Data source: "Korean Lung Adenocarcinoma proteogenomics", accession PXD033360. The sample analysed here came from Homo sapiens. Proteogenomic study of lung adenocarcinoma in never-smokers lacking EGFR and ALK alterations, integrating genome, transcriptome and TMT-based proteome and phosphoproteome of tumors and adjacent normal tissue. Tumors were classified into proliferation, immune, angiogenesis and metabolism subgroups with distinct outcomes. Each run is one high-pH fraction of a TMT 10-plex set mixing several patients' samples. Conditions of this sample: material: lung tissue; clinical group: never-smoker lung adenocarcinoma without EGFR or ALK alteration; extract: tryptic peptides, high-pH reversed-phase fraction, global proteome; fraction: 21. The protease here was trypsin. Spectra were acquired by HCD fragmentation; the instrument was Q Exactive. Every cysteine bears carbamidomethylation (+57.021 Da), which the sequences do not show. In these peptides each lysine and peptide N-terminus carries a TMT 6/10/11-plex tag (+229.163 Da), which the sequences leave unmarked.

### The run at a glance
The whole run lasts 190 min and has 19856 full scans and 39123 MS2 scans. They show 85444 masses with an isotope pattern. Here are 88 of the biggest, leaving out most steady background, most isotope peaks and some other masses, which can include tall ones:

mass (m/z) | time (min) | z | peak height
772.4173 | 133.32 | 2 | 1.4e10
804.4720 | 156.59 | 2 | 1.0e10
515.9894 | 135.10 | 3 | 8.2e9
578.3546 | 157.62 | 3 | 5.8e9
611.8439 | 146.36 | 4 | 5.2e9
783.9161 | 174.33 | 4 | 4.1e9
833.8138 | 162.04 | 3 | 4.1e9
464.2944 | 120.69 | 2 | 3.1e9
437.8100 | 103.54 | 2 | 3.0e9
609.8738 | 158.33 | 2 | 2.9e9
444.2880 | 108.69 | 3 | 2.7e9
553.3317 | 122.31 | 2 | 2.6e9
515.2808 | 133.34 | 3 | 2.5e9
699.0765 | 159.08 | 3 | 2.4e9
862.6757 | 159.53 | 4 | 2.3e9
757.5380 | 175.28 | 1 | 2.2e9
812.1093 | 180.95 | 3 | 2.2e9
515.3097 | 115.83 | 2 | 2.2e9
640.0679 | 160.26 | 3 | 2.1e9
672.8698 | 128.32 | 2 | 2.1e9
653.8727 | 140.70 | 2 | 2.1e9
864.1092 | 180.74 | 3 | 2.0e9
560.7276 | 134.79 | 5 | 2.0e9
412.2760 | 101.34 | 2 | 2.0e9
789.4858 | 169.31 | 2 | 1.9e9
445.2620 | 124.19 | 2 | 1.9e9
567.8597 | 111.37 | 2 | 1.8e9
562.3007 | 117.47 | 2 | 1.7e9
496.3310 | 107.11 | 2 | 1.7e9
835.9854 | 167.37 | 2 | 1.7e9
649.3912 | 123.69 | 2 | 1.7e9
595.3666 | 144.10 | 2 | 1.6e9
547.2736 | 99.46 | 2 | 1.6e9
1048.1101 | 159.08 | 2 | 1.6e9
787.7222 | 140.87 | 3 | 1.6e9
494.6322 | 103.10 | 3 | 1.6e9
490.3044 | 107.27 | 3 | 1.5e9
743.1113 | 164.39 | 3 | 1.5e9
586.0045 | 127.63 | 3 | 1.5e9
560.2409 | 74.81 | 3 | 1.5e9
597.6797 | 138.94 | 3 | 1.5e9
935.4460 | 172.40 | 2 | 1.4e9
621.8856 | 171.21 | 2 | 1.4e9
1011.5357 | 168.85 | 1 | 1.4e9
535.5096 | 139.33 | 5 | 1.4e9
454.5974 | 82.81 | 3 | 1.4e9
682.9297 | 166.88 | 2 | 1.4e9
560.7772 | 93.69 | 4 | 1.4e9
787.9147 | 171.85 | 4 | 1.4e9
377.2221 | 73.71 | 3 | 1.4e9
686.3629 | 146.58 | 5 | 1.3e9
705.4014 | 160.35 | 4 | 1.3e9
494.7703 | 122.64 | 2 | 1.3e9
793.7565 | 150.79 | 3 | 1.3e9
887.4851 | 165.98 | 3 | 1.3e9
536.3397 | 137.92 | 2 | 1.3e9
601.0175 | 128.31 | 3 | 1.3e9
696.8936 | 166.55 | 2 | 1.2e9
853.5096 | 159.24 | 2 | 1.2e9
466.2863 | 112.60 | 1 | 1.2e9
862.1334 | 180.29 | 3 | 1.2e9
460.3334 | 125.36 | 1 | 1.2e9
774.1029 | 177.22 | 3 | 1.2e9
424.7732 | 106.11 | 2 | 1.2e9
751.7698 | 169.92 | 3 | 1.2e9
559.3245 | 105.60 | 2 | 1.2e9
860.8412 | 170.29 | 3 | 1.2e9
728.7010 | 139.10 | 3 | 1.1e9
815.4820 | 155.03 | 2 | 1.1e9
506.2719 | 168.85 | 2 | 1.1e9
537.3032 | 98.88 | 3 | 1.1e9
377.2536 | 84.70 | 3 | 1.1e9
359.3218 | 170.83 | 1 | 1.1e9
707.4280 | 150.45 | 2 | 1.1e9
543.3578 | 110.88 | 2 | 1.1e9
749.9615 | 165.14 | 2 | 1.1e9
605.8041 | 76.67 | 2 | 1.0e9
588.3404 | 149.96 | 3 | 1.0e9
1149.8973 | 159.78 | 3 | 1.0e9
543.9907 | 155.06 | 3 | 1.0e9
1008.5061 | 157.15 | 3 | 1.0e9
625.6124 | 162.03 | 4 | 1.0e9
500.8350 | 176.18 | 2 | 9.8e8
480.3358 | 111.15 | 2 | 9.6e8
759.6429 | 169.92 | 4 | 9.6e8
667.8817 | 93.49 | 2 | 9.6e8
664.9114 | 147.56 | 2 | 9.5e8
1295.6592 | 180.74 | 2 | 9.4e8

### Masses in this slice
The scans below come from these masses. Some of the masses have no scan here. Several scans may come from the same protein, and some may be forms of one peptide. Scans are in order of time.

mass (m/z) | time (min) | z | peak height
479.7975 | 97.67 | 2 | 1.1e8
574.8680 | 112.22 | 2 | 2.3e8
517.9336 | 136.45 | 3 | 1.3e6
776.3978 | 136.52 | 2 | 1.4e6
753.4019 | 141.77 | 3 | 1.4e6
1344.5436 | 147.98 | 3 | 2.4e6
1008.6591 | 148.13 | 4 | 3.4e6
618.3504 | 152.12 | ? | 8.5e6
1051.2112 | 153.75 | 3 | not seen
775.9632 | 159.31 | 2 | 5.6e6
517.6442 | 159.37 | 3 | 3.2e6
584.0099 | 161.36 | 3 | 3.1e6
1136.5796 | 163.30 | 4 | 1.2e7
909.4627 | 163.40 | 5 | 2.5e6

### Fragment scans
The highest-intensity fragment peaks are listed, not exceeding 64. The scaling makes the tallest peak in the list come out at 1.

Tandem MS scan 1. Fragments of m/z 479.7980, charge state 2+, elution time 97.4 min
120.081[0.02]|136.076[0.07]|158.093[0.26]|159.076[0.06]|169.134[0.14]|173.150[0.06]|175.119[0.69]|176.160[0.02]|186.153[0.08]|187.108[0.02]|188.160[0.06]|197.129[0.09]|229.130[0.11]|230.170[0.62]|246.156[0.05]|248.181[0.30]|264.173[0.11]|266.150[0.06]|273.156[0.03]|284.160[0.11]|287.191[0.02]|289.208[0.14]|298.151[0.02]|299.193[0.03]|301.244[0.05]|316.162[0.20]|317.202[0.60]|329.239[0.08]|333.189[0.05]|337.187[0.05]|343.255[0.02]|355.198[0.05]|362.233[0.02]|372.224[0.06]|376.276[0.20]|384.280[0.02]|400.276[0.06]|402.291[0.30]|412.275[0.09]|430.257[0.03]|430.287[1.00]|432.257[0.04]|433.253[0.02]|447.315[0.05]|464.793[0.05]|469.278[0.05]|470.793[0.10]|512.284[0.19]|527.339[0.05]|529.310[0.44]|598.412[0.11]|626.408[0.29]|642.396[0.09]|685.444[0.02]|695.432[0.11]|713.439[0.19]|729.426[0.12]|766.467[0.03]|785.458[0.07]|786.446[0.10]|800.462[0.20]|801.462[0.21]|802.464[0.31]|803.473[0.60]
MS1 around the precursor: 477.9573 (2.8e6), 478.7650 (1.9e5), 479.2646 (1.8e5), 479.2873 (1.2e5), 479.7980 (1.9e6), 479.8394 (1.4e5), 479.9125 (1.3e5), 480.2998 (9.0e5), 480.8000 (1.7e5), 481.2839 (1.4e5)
Top hit: SIPVSAR
Estimated probability: 0.99
Protein: Tenascin (TNC, P24821)
Peak assignments:
m/z 158.09: y1-NH3
m/z 159.08: int. SA
m/z 169.13: int. PV-CO
m/z 175.12: y1
m/z 187.11: int. VS
m/z 197.13: int. PV
m/z 229.13: y2-NH3
m/z 230.17: cleaved tag
m/z 246.16: y2
m/z 266.15: int. PVS-H2O
m/z 284.16: int. PVS
m/z 289.21: a1
m/z 316.16: y3-NH3
m/z 317.20: b1
m/z 333.19: y3
m/z 355.20: int. PVSA
m/z 402.29: a2
m/z 412.28: b2-H2O
m/z 430.29: b2
m/z 432.26: y4
m/z 470.79: prec-H2O^2
m/z 512.28: y5-NH3
m/z 527.34: b3
m/z 529.31: y5
m/z 598.41: a4
m/z 626.41: b4
m/z 642.40: y6
m/z 685.44: a5
m/z 695.43: b5-H2O
m/z 713.44: b5
m/z 766.47: b6-H2O

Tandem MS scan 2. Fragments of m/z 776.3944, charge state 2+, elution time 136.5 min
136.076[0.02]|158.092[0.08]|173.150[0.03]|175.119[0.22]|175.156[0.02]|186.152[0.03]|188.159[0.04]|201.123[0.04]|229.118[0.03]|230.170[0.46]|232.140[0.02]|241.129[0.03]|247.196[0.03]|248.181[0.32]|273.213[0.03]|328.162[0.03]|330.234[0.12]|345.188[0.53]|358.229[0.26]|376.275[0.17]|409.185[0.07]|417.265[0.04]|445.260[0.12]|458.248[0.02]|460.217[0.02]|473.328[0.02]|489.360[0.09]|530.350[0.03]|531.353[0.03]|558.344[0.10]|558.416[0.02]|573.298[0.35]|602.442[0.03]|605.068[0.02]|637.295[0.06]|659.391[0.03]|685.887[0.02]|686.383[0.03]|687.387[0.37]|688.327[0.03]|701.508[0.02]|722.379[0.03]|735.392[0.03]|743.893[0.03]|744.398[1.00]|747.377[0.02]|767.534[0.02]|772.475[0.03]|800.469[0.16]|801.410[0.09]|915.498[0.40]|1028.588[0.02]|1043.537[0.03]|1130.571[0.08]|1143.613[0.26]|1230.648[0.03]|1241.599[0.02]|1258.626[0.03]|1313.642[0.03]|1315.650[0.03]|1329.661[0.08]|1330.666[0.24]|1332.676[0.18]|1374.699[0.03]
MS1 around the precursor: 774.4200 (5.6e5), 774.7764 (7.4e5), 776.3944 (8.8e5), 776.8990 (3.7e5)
Top hit: QSLEIDLDSM(ox)R
Estimated probability: 0.99
Protein: Keratin, type I cytoskeletal 18 (KRT18, P05783) (or a close relative)
Peak assignments:
m/z 158.09: y1-NH3
m/z 175.12: y1
m/z 230.17: cleaved tag
m/z 330.23: a1
m/z 345.19: y3-CH4SO
m/z 358.23: b1
m/z 409.19: y3
m/z 417.27: a2
m/z 445.26: b2
m/z 460.22: y4-CH4SO
m/z 530.35: a3
m/z 558.34: b3
m/z 573.30: y5-CH4SO
m/z 637.30: y5
m/z 659.39: a4
m/z 687.39: b4
m/z 688.33: y6-CH4SO
m/z 744.40: prec-CH4SO^2
m/z 772.48: a5
m/z 800.47: b5
m/z 801.41: y7-CH4SO
m/z 915.50: b6
m/z 1028.59: b7
m/z 1043.54: y9-CH4SO
m/z 1130.57: y10-CH4SO
m/z 1143.61: b8
m/z 1230.65: b9

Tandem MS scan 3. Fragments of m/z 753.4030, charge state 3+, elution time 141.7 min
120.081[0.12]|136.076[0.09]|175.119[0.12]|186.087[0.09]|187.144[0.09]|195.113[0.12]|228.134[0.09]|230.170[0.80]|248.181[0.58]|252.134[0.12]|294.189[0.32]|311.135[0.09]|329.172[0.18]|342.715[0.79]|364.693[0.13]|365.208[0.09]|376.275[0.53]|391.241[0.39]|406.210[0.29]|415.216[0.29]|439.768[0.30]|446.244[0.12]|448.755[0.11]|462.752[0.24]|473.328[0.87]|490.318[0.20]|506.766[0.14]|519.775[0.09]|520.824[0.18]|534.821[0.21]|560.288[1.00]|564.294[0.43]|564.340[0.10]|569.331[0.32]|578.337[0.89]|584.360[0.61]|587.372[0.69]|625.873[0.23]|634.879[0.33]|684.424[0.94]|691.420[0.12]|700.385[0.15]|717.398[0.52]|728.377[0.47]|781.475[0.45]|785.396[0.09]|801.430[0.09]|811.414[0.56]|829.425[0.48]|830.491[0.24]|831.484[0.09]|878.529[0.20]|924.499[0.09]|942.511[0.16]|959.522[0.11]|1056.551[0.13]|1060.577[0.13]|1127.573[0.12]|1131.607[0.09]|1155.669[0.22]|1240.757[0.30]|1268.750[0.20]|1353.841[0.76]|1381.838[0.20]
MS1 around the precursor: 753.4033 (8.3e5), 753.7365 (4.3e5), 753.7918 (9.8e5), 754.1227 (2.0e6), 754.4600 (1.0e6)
Top hit: ESNPATINAATELDT(fo)PK
Estimated probability: 0.90
Protein: Tenascin (TNC, P24821)
Peak assignments:
m/z 230.17: cleaved tag
m/z 376.28: y1
m/z 415.22: int. ATEL
m/z 446.24: b2
m/z 473.33: y2
m/z 560.29: b3
m/z 584.36: y3-H2O
m/z 700.39: a5
m/z 717.40: y4
m/z 728.38: b5
m/z 801.43: y13^2
m/z 811.41: b6-H2O
m/z 829.43: b6
m/z 924.50: b7-H2O
m/z 942.51: b7
m/z 959.52: y6
m/z 1056.55: b8
m/z 1060.58: y7
m/z 1131.61: y8

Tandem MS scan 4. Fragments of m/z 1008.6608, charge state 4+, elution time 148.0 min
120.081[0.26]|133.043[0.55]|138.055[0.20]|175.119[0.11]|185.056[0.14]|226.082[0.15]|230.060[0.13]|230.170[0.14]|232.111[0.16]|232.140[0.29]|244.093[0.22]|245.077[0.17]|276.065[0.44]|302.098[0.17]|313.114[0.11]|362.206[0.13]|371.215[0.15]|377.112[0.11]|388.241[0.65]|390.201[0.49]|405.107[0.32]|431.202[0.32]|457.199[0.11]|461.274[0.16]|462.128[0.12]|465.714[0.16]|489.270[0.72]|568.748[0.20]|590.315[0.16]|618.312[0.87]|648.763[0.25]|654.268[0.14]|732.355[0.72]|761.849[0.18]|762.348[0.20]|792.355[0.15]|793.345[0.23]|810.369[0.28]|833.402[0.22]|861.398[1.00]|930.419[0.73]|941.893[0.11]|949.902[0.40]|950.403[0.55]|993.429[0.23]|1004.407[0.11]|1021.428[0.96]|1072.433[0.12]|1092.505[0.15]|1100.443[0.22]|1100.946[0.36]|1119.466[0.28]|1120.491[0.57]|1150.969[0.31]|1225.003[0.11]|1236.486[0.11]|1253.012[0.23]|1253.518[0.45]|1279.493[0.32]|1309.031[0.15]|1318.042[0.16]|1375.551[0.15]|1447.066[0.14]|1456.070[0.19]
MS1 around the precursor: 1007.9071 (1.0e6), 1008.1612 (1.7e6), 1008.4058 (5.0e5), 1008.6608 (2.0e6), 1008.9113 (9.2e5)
Top hit: CVENECVCDEGFTGEDCSELICPNDCFDRGR at M+3
Estimated probability: 0.99
Protein: Tenascin (TNC, P24821)
Peak assignments:
m/z 120.08: Imm-F
m/z 133.04: Imm-C(cam)
m/z 175.12: y1
m/z 226.08: int. EN-H2O
m/z 230.17: cleaved tag
m/z 232.14: y2
m/z 244.09: int. EN
m/z 245.08: int. DE
m/z 276.07: int. CD
m/z 302.10: int. DEG
m/z 362.21: a1
m/z 371.22: y3-NH3
m/z 377.11: int. CSE
m/z 388.24: y3
m/z 390.20: b1
m/z 405.11: int. CDE
m/z 461.27: a2
m/z 462.13: int. CDEG
m/z 489.27: b2
m/z 568.75: y9^2
m/z 590.32: a3
m/z 618.31: b3
m/z 648.76: y10^2
m/z 732.36: b4
m/z 761.85: y12^2
m/z 762.35: y12^2+i
m/z 792.36: y6-H2O
m/z 793.35: y6-NH3
m/z 810.37: y6
m/z 833.40: a5
m/z 861.40: b5
m/z 949.90: y15^2
m/z 950.40: y15^2+i
m/z 993.43: a6
m/z 1004.41: b6-NH3
m/z 1021.43: b6
m/z 1092.51: a7
m/z 1100.44: y18^2
m/z 1100.95: y18^2+i
m/z 1119.47: y9-NH3
m/z 1120.49: b7
m/z 1150.97: y19^2
m/z 1253.01: y21^2
m/z 1253.52: y21^2+i
m/z 1279.49: y10-NH3
m/z 1309.03: y22-NH3^2

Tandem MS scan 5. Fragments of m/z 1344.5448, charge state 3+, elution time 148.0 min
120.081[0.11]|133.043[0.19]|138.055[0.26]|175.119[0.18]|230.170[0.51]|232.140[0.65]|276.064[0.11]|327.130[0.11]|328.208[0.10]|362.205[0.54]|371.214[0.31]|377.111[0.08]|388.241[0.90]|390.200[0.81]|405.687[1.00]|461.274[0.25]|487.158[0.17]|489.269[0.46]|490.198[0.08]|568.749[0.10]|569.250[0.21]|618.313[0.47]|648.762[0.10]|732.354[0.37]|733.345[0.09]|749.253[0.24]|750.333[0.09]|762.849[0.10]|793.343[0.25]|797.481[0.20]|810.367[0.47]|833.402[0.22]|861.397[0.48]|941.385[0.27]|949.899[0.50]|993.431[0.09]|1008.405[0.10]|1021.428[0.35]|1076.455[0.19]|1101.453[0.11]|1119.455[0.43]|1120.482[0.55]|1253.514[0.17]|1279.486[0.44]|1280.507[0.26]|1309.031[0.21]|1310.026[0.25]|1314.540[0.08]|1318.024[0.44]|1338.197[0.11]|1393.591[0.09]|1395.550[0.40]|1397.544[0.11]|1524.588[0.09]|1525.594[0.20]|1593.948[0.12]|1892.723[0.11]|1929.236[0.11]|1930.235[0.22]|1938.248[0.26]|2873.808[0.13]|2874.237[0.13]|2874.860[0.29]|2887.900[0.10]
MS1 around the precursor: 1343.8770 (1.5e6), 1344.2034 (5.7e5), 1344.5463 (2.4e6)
Top hit: CVENECVCDEGFTGEDCSELICPNDCFDRGR at M+3
Estimated probability: 0.98
Protein: Tenascin (TNC, P24821)
Peak assignments:
m/z 120.08: Imm-F
m/z 133.04: Imm-C(cam)
m/z 175.12: y1
m/z 230.17: cleaved tag
m/z 232.14: y2
m/z 276.06: int. CD
m/z 327.13: int. PND
m/z 362.21: a1
m/z 371.21: y3-NH3
m/z 377.11: int. CSE
m/z 388.24: y3
m/z 390.20: b1
m/z 405.69: y6^2
m/z 461.27: a2
m/z 487.16: int. CPND
m/z 489.27: b2
m/z 490.20: int. CSEL
m/z 568.75: y9^2
m/z 569.25: y9^2+i
m/z 618.31: b3
m/z 648.76: y10^2
m/z 732.35: b4
m/z 749.25: int. PNDCFD
m/z 793.34: y6-NH3
m/z 810.37: y6
m/z 833.40: a5
m/z 861.40: b5
m/z 941.39: y15-NH3^2
m/z 949.90: y15^2
m/z 993.43: a6
m/z 1021.43: b6
m/z 1119.46: y9-NH3
m/z 1279.49: y10-NH3
m/z 1309.03: y22-NH3^2
m/z 1395.55: b9
m/z 1524.59: b10
m/z 1525.59: b10+i

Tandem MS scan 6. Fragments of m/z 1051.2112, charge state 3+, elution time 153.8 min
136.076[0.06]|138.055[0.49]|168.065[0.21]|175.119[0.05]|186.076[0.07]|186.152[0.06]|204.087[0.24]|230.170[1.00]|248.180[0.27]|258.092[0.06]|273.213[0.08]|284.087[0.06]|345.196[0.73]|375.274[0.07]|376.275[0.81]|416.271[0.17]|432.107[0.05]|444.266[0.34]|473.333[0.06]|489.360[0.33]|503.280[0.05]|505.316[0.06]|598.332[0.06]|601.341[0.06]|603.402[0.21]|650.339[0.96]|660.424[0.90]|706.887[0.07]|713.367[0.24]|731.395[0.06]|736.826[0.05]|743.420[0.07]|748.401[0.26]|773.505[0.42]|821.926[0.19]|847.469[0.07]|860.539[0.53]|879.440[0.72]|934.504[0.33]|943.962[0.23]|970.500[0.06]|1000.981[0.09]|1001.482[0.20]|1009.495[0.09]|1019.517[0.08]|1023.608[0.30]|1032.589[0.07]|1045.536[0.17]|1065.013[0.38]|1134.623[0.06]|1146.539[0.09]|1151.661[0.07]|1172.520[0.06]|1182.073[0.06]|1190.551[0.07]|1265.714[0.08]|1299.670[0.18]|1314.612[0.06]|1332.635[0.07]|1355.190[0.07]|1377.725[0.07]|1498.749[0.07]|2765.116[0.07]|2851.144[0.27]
Top hit: DVPGDRTTIDLTEDENQYSIGNLK
Estimated probability: 0.99
Protein: Tenascin (TNC, P24821)
Peak assignments:
m/z 136.08: Imm-Y
m/z 230.17: cleaved tag
m/z 345.20: b1
m/z 376.28: y1
m/z 416.27: a2
m/z 444.27: b2
m/z 489.36: y2
m/z 598.33: b4
m/z 603.40: y3
m/z 650.34: b10^2
m/z 660.42: y4
m/z 706.89: b11^2
m/z 713.37: b5
m/z 748.40: b12-H2O^2
m/z 773.51: y5
m/z 821.93: b13^2
m/z 860.54: y6
m/z 879.44: b14^2
m/z 943.96: b15^2
m/z 1000.98: b16^2
m/z 1001.48: b16^2+i
m/z 1023.61: y7
m/z 1045.54: prec-NH3^3
m/z 1065.01: b17^2
m/z 1146.54: b18^2
m/z 1151.66: y8
m/z 1265.71: y9
m/z 1299.67: b10
m/z 1377.73: y10-NH3

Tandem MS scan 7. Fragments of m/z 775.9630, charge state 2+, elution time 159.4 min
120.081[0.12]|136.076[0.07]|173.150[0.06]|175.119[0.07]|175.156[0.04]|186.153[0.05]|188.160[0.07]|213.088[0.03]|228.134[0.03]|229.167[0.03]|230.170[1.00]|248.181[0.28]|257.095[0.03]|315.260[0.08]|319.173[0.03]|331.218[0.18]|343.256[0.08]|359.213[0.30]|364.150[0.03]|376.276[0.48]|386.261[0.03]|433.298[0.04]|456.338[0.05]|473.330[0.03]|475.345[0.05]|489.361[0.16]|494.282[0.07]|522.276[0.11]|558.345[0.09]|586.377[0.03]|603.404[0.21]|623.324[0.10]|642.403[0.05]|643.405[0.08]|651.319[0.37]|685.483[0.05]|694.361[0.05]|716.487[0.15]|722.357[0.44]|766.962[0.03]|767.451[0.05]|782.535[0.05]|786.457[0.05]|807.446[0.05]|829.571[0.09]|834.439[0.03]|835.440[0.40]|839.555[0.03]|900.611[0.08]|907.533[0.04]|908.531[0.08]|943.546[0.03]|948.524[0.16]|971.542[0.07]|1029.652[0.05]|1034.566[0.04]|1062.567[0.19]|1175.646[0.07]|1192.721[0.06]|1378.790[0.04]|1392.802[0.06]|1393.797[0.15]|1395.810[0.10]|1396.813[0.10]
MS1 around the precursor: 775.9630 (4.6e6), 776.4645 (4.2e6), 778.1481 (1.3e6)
Top hit: EYEALLNIK
Estimated probability: 0.99
Protein: Keratin, type I cytoskeletal 18 (KRT18, P05783) (or a close relative)
Peak assignments:
m/z 136.08: Imm-Y
m/z 228.13: int. LN
m/z 230.17: cleaved tag
m/z 331.22: a1
m/z 359.21: b1
m/z 364.15: int. YEA
m/z 376.28: y1
m/z 489.36: y2
m/z 494.28: a2
m/z 522.28: b2
m/z 586.38: y3-NH3
m/z 603.40: y3
m/z 623.32: a3
m/z 651.32: b3
m/z 694.36: a4
m/z 716.49: y4
m/z 722.36: b4
m/z 766.96: prec-H2O^2
m/z 767.45: prec-NH3^2
m/z 807.45: a5
m/z 829.57: y5
m/z 835.44: b5
m/z 900.61: y6
m/z 948.52: b6
m/z 1029.65: y7
m/z 1034.57: a7
m/z 1062.57: b7
m/z 1175.65: b8
m/z 1192.72: y8

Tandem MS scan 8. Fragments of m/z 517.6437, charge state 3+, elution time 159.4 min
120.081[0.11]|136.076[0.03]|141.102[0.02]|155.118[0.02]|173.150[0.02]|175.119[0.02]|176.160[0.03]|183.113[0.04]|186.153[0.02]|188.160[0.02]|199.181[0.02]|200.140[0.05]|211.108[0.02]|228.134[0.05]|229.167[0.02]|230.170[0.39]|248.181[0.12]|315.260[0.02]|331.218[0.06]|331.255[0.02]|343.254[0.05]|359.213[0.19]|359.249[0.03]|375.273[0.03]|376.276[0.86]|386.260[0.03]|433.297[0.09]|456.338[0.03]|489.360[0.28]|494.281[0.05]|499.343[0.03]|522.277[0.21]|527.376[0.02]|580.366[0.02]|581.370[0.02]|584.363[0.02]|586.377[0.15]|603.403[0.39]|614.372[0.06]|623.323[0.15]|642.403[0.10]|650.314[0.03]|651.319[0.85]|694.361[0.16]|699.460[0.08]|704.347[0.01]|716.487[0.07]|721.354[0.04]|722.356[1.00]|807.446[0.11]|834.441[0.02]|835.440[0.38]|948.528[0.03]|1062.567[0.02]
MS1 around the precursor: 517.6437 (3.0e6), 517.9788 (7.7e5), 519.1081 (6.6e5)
Same neutral mass as scan 7, in a different charge state and at about the same time. Recurring here: scan 7's b4, b5, b6, b7, y1, y2, y3 and y4.
Top hit: EYEALLNIK
Estimated probability: 0.99
Protein: Keratin, type I cytoskeletal 18 (KRT18, P05783) (or a close relative)
Peak assignments:
m/z 136.08: Imm-Y
m/z 200.14: int. LN-CO
m/z 228.13: int. LN
m/z 230.17: cleaved tag
m/z 331.22: a1
m/z 359.21: b1
m/z 359.25: y1-NH3
m/z 376.28: y1
m/z 489.36: y2
m/z 494.28: a2
m/z 522.28: b2
m/z 586.38: y3-NH3
m/z 603.40: y3
m/z 623.32: a3
m/z 651.32: b3
m/z 694.36: a4
m/z 699.46: y4-NH3
m/z 704.35: b4-H2O
m/z 716.49: y4
m/z 722.36: b4
m/z 807.45: a5
m/z 835.44: b5
m/z 948.53: b6
m/z 1062.57: b7

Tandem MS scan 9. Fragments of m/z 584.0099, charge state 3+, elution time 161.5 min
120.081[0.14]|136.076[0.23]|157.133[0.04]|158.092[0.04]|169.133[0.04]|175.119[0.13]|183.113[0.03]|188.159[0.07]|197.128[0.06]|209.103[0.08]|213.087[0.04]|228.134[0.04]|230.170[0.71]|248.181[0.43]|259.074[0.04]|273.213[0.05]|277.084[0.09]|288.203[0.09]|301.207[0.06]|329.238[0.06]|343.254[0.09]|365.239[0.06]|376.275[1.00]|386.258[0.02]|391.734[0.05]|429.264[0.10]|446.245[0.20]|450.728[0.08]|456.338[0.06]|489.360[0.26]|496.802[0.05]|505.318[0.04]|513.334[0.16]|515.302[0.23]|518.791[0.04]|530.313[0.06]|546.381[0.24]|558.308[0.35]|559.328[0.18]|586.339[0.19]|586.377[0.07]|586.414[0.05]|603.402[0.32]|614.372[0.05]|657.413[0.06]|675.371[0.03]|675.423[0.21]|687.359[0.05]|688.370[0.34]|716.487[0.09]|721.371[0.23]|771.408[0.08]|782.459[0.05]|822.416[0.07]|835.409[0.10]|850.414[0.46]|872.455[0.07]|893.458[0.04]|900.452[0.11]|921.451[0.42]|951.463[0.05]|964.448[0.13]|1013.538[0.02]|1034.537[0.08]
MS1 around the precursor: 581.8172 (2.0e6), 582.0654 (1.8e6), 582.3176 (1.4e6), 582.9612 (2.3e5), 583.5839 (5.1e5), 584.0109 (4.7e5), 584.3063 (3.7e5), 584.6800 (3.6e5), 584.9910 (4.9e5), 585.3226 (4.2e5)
Against scan 7, this peptide measures about 199.10 Da heavier. Recurring here: that scan's y1, y2, y3 and y4. Moved by the same mass: scan 7's b1 to 558.31 (b3 here), b2 to 721.37 (b4 here), b3 to 850.41 (b5 here), b4 to 921.45 (b6 here), b5 to 1034.54 (b7 here).
Top hit: AQEYEALLNIK
Estimated probability: 0.99
Protein: Keratin, type I cytoskeletal 18 (KRT18, P05783) (or a close relative)
Peak assignments:
m/z 136.08: Imm-Y
m/z 228.13: int. LN
m/z 230.17: cleaved tag
m/z 273.21: a1
m/z 301.21: b1
m/z 376.28: y1
m/z 429.26: b2
m/z 489.36: y2
m/z 530.31: a3
m/z 558.31: b3
m/z 586.38: y3-NH3
m/z 603.40: y3
m/z 716.49: y4
m/z 721.37: b4
m/z 822.42: a5
m/z 850.41: b5
m/z 893.46: a6
m/z 921.45: b6
m/z 1034.54: b7

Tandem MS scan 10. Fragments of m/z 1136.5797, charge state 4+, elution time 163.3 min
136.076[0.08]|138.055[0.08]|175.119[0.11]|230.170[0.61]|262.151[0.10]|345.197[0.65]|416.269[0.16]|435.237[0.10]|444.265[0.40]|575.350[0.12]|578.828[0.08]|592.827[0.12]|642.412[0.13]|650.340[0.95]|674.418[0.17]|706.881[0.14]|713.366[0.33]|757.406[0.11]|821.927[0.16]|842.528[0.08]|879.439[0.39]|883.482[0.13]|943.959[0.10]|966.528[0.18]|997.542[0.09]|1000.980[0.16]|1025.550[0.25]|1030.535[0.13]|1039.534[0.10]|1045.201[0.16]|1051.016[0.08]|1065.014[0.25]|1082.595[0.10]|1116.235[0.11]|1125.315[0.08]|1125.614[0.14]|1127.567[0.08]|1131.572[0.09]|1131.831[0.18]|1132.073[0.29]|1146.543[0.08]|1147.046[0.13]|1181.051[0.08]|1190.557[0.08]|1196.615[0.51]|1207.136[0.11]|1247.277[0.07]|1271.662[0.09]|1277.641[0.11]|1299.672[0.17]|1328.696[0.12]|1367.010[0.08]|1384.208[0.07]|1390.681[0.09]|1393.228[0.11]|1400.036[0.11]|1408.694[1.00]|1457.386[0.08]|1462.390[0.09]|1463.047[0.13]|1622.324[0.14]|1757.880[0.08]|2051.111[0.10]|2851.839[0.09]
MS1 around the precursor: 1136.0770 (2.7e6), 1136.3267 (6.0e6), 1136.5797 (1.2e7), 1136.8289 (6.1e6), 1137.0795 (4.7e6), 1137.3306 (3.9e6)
Top hit: DVPGDRTTIDLTEDENQYSIGNLKPDTEYEVSLISR at M+2
Estimated probability: 0.95
Protein: Tenascin (TNC, P24821)
Peak assignments:
m/z 136.08: Imm-Y
m/z 175.12: y1
m/z 230.17: cleaved tag
m/z 262.15: y2
m/z 345.20: b1
m/z 416.27: a2
m/z 435.24: b6^2
m/z 444.27: b2
m/z 575.35: y5
m/z 592.83: b9^2
m/z 642.41: int. GNLK
m/z 650.34: b10^2
m/z 674.42: y6
m/z 706.88: b11^2
m/z 713.37: b5
m/z 757.41: b12^2
m/z 821.93: b13^2
m/z 879.44: b14^2
m/z 883.48: y13^2
m/z 943.96: b15^2
m/z 966.53: y8
m/z 1000.98: b16^2
m/z 1025.55: y16^2
m/z 1045.20: b24^3
m/z 1065.01: b17^2
m/z 1125.61: y18^2
m/z 1131.57: prec-H2O^4
m/z 1131.83: prec-NH3^4
m/z 1132.07: prec-NH3^4+i
m/z 1146.54: b18^2
m/z 1147.05: b18^2+i
m/z 1181.05: b19-H2O^2
m/z 1196.62: y10
m/z 1207.14: y19^2
m/z 1299.67: b10
m/z 1384.21: y22-NH3^2
m/z 1390.68: y12-H2O
m/z 1408.69: y12
m/z 1757.88: b14

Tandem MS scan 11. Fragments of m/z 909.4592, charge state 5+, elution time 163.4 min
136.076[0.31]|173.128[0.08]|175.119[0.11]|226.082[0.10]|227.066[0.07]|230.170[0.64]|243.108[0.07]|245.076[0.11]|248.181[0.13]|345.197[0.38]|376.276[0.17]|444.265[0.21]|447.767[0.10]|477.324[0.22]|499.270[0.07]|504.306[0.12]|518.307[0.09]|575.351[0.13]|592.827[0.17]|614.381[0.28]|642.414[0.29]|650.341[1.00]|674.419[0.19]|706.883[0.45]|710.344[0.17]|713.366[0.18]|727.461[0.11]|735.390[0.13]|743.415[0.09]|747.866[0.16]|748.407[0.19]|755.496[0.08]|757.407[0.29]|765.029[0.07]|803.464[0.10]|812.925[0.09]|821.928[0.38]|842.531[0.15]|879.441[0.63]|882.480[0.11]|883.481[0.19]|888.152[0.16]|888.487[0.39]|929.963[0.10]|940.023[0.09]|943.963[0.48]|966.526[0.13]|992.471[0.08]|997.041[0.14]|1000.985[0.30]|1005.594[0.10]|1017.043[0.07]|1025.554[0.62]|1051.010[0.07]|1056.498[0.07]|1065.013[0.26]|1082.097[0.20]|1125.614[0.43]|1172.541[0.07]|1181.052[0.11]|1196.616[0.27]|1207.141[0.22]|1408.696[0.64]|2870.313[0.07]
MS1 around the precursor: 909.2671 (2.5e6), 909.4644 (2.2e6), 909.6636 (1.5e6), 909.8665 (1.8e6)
Top hit: DVPGDRTTIDLTEDENQYSIGNLKPDTEYEVSLISR at M+2
Estimated probability: 0.85
Protein: Tenascin (TNC, P24821)
Peak assignments:
m/z 136.08: Imm-Y
m/z 175.12: y1
m/z 227.07: int. ED-H2O
m/z 230.17: cleaved tag
m/z 243.11: int. NQ
m/z 245.08: int. ED
m/z 345.20: b1
m/z 444.27: b2
m/z 575.35: y5
m/z 592.83: b9^2
m/z 642.41: int. GNLK
m/z 650.34: b10^2
m/z 674.42: y6
m/z 706.88: b11^2
m/z 713.37: b5
m/z 748.41: b12-H2O^2
m/z 757.41: b12^2
m/z 803.46: y7
m/z 812.93: b13-H2O^2
m/z 821.93: b13^2
m/z 879.44: b14^2
m/z 883.48: y13^2
m/z 940.02: y14^2
m/z 943.96: b15^2
m/z 966.53: y8
m/z 992.47: b16-NH3^2
m/z 997.04: y15^2
m/z 1000.99: b16^2
m/z 1017.04: y16-NH3^2
m/z 1025.55: y16^2
m/z 1056.50: b17-NH3^2
m/z 1065.01: b17^2
m/z 1082.10: y17^2
m/z 1125.61: y18^2
m/z 1181.05: b19-H2O^2
m/z 1196.62: y10
m/z 1207.14: y19^2
m/z 1408.70: y12

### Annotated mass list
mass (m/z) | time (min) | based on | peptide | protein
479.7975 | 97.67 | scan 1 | SIPVSAR | TNC
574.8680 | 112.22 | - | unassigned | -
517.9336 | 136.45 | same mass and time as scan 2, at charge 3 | QSLEIDLDSM(ox)R | KRT18 (or a close relative)
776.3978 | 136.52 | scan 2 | QSLEIDLDSM(ox)R | KRT18 (or a close relative)
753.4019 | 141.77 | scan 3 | ESNPATINAATELDT(fo)PK | TNC
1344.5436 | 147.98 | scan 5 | CVENECVCDEGFTGEDCSELICPNDCFDRGR at M+3 | TNC
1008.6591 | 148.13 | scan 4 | CVENECVCDEGFTGEDCSELICPNDCFDRGR at M+3 | TNC
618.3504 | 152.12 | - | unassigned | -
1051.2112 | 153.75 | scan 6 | DVPGDRTTIDLTEDENQYSIGNLK | TNC
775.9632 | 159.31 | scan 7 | EYEALLNIK | KRT18 (or a close relative)
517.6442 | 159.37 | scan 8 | EYEALLNIK | KRT18 (or a close relative)
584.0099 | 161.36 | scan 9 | AQEYEALLNIK | KRT18 (or a close relative)
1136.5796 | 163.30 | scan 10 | DVPGDRTTIDLTEDENQYSIGNLKPDTEYEVSLISR at M+2 | TNC
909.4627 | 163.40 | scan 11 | DVPGDRTTIDLTEDENQYSIGNLKPDTEYEVSLISR at M+2 | TNC

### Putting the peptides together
- Scans 1, 3, 4, 5, 6, 10 and 11: 5 peptides of Tenascin (TNC, P24821). These scans cover residues 294-324, 701-707, 841-876 and 973-989 of its 2201 residues.
- Scans 2, 7, 8 and 9: 3 peptides of Keratin, type I cytoskeletal 18 (KRT18, P05783). These scans cover residues 304-314 and 360-370 of its 430 residues.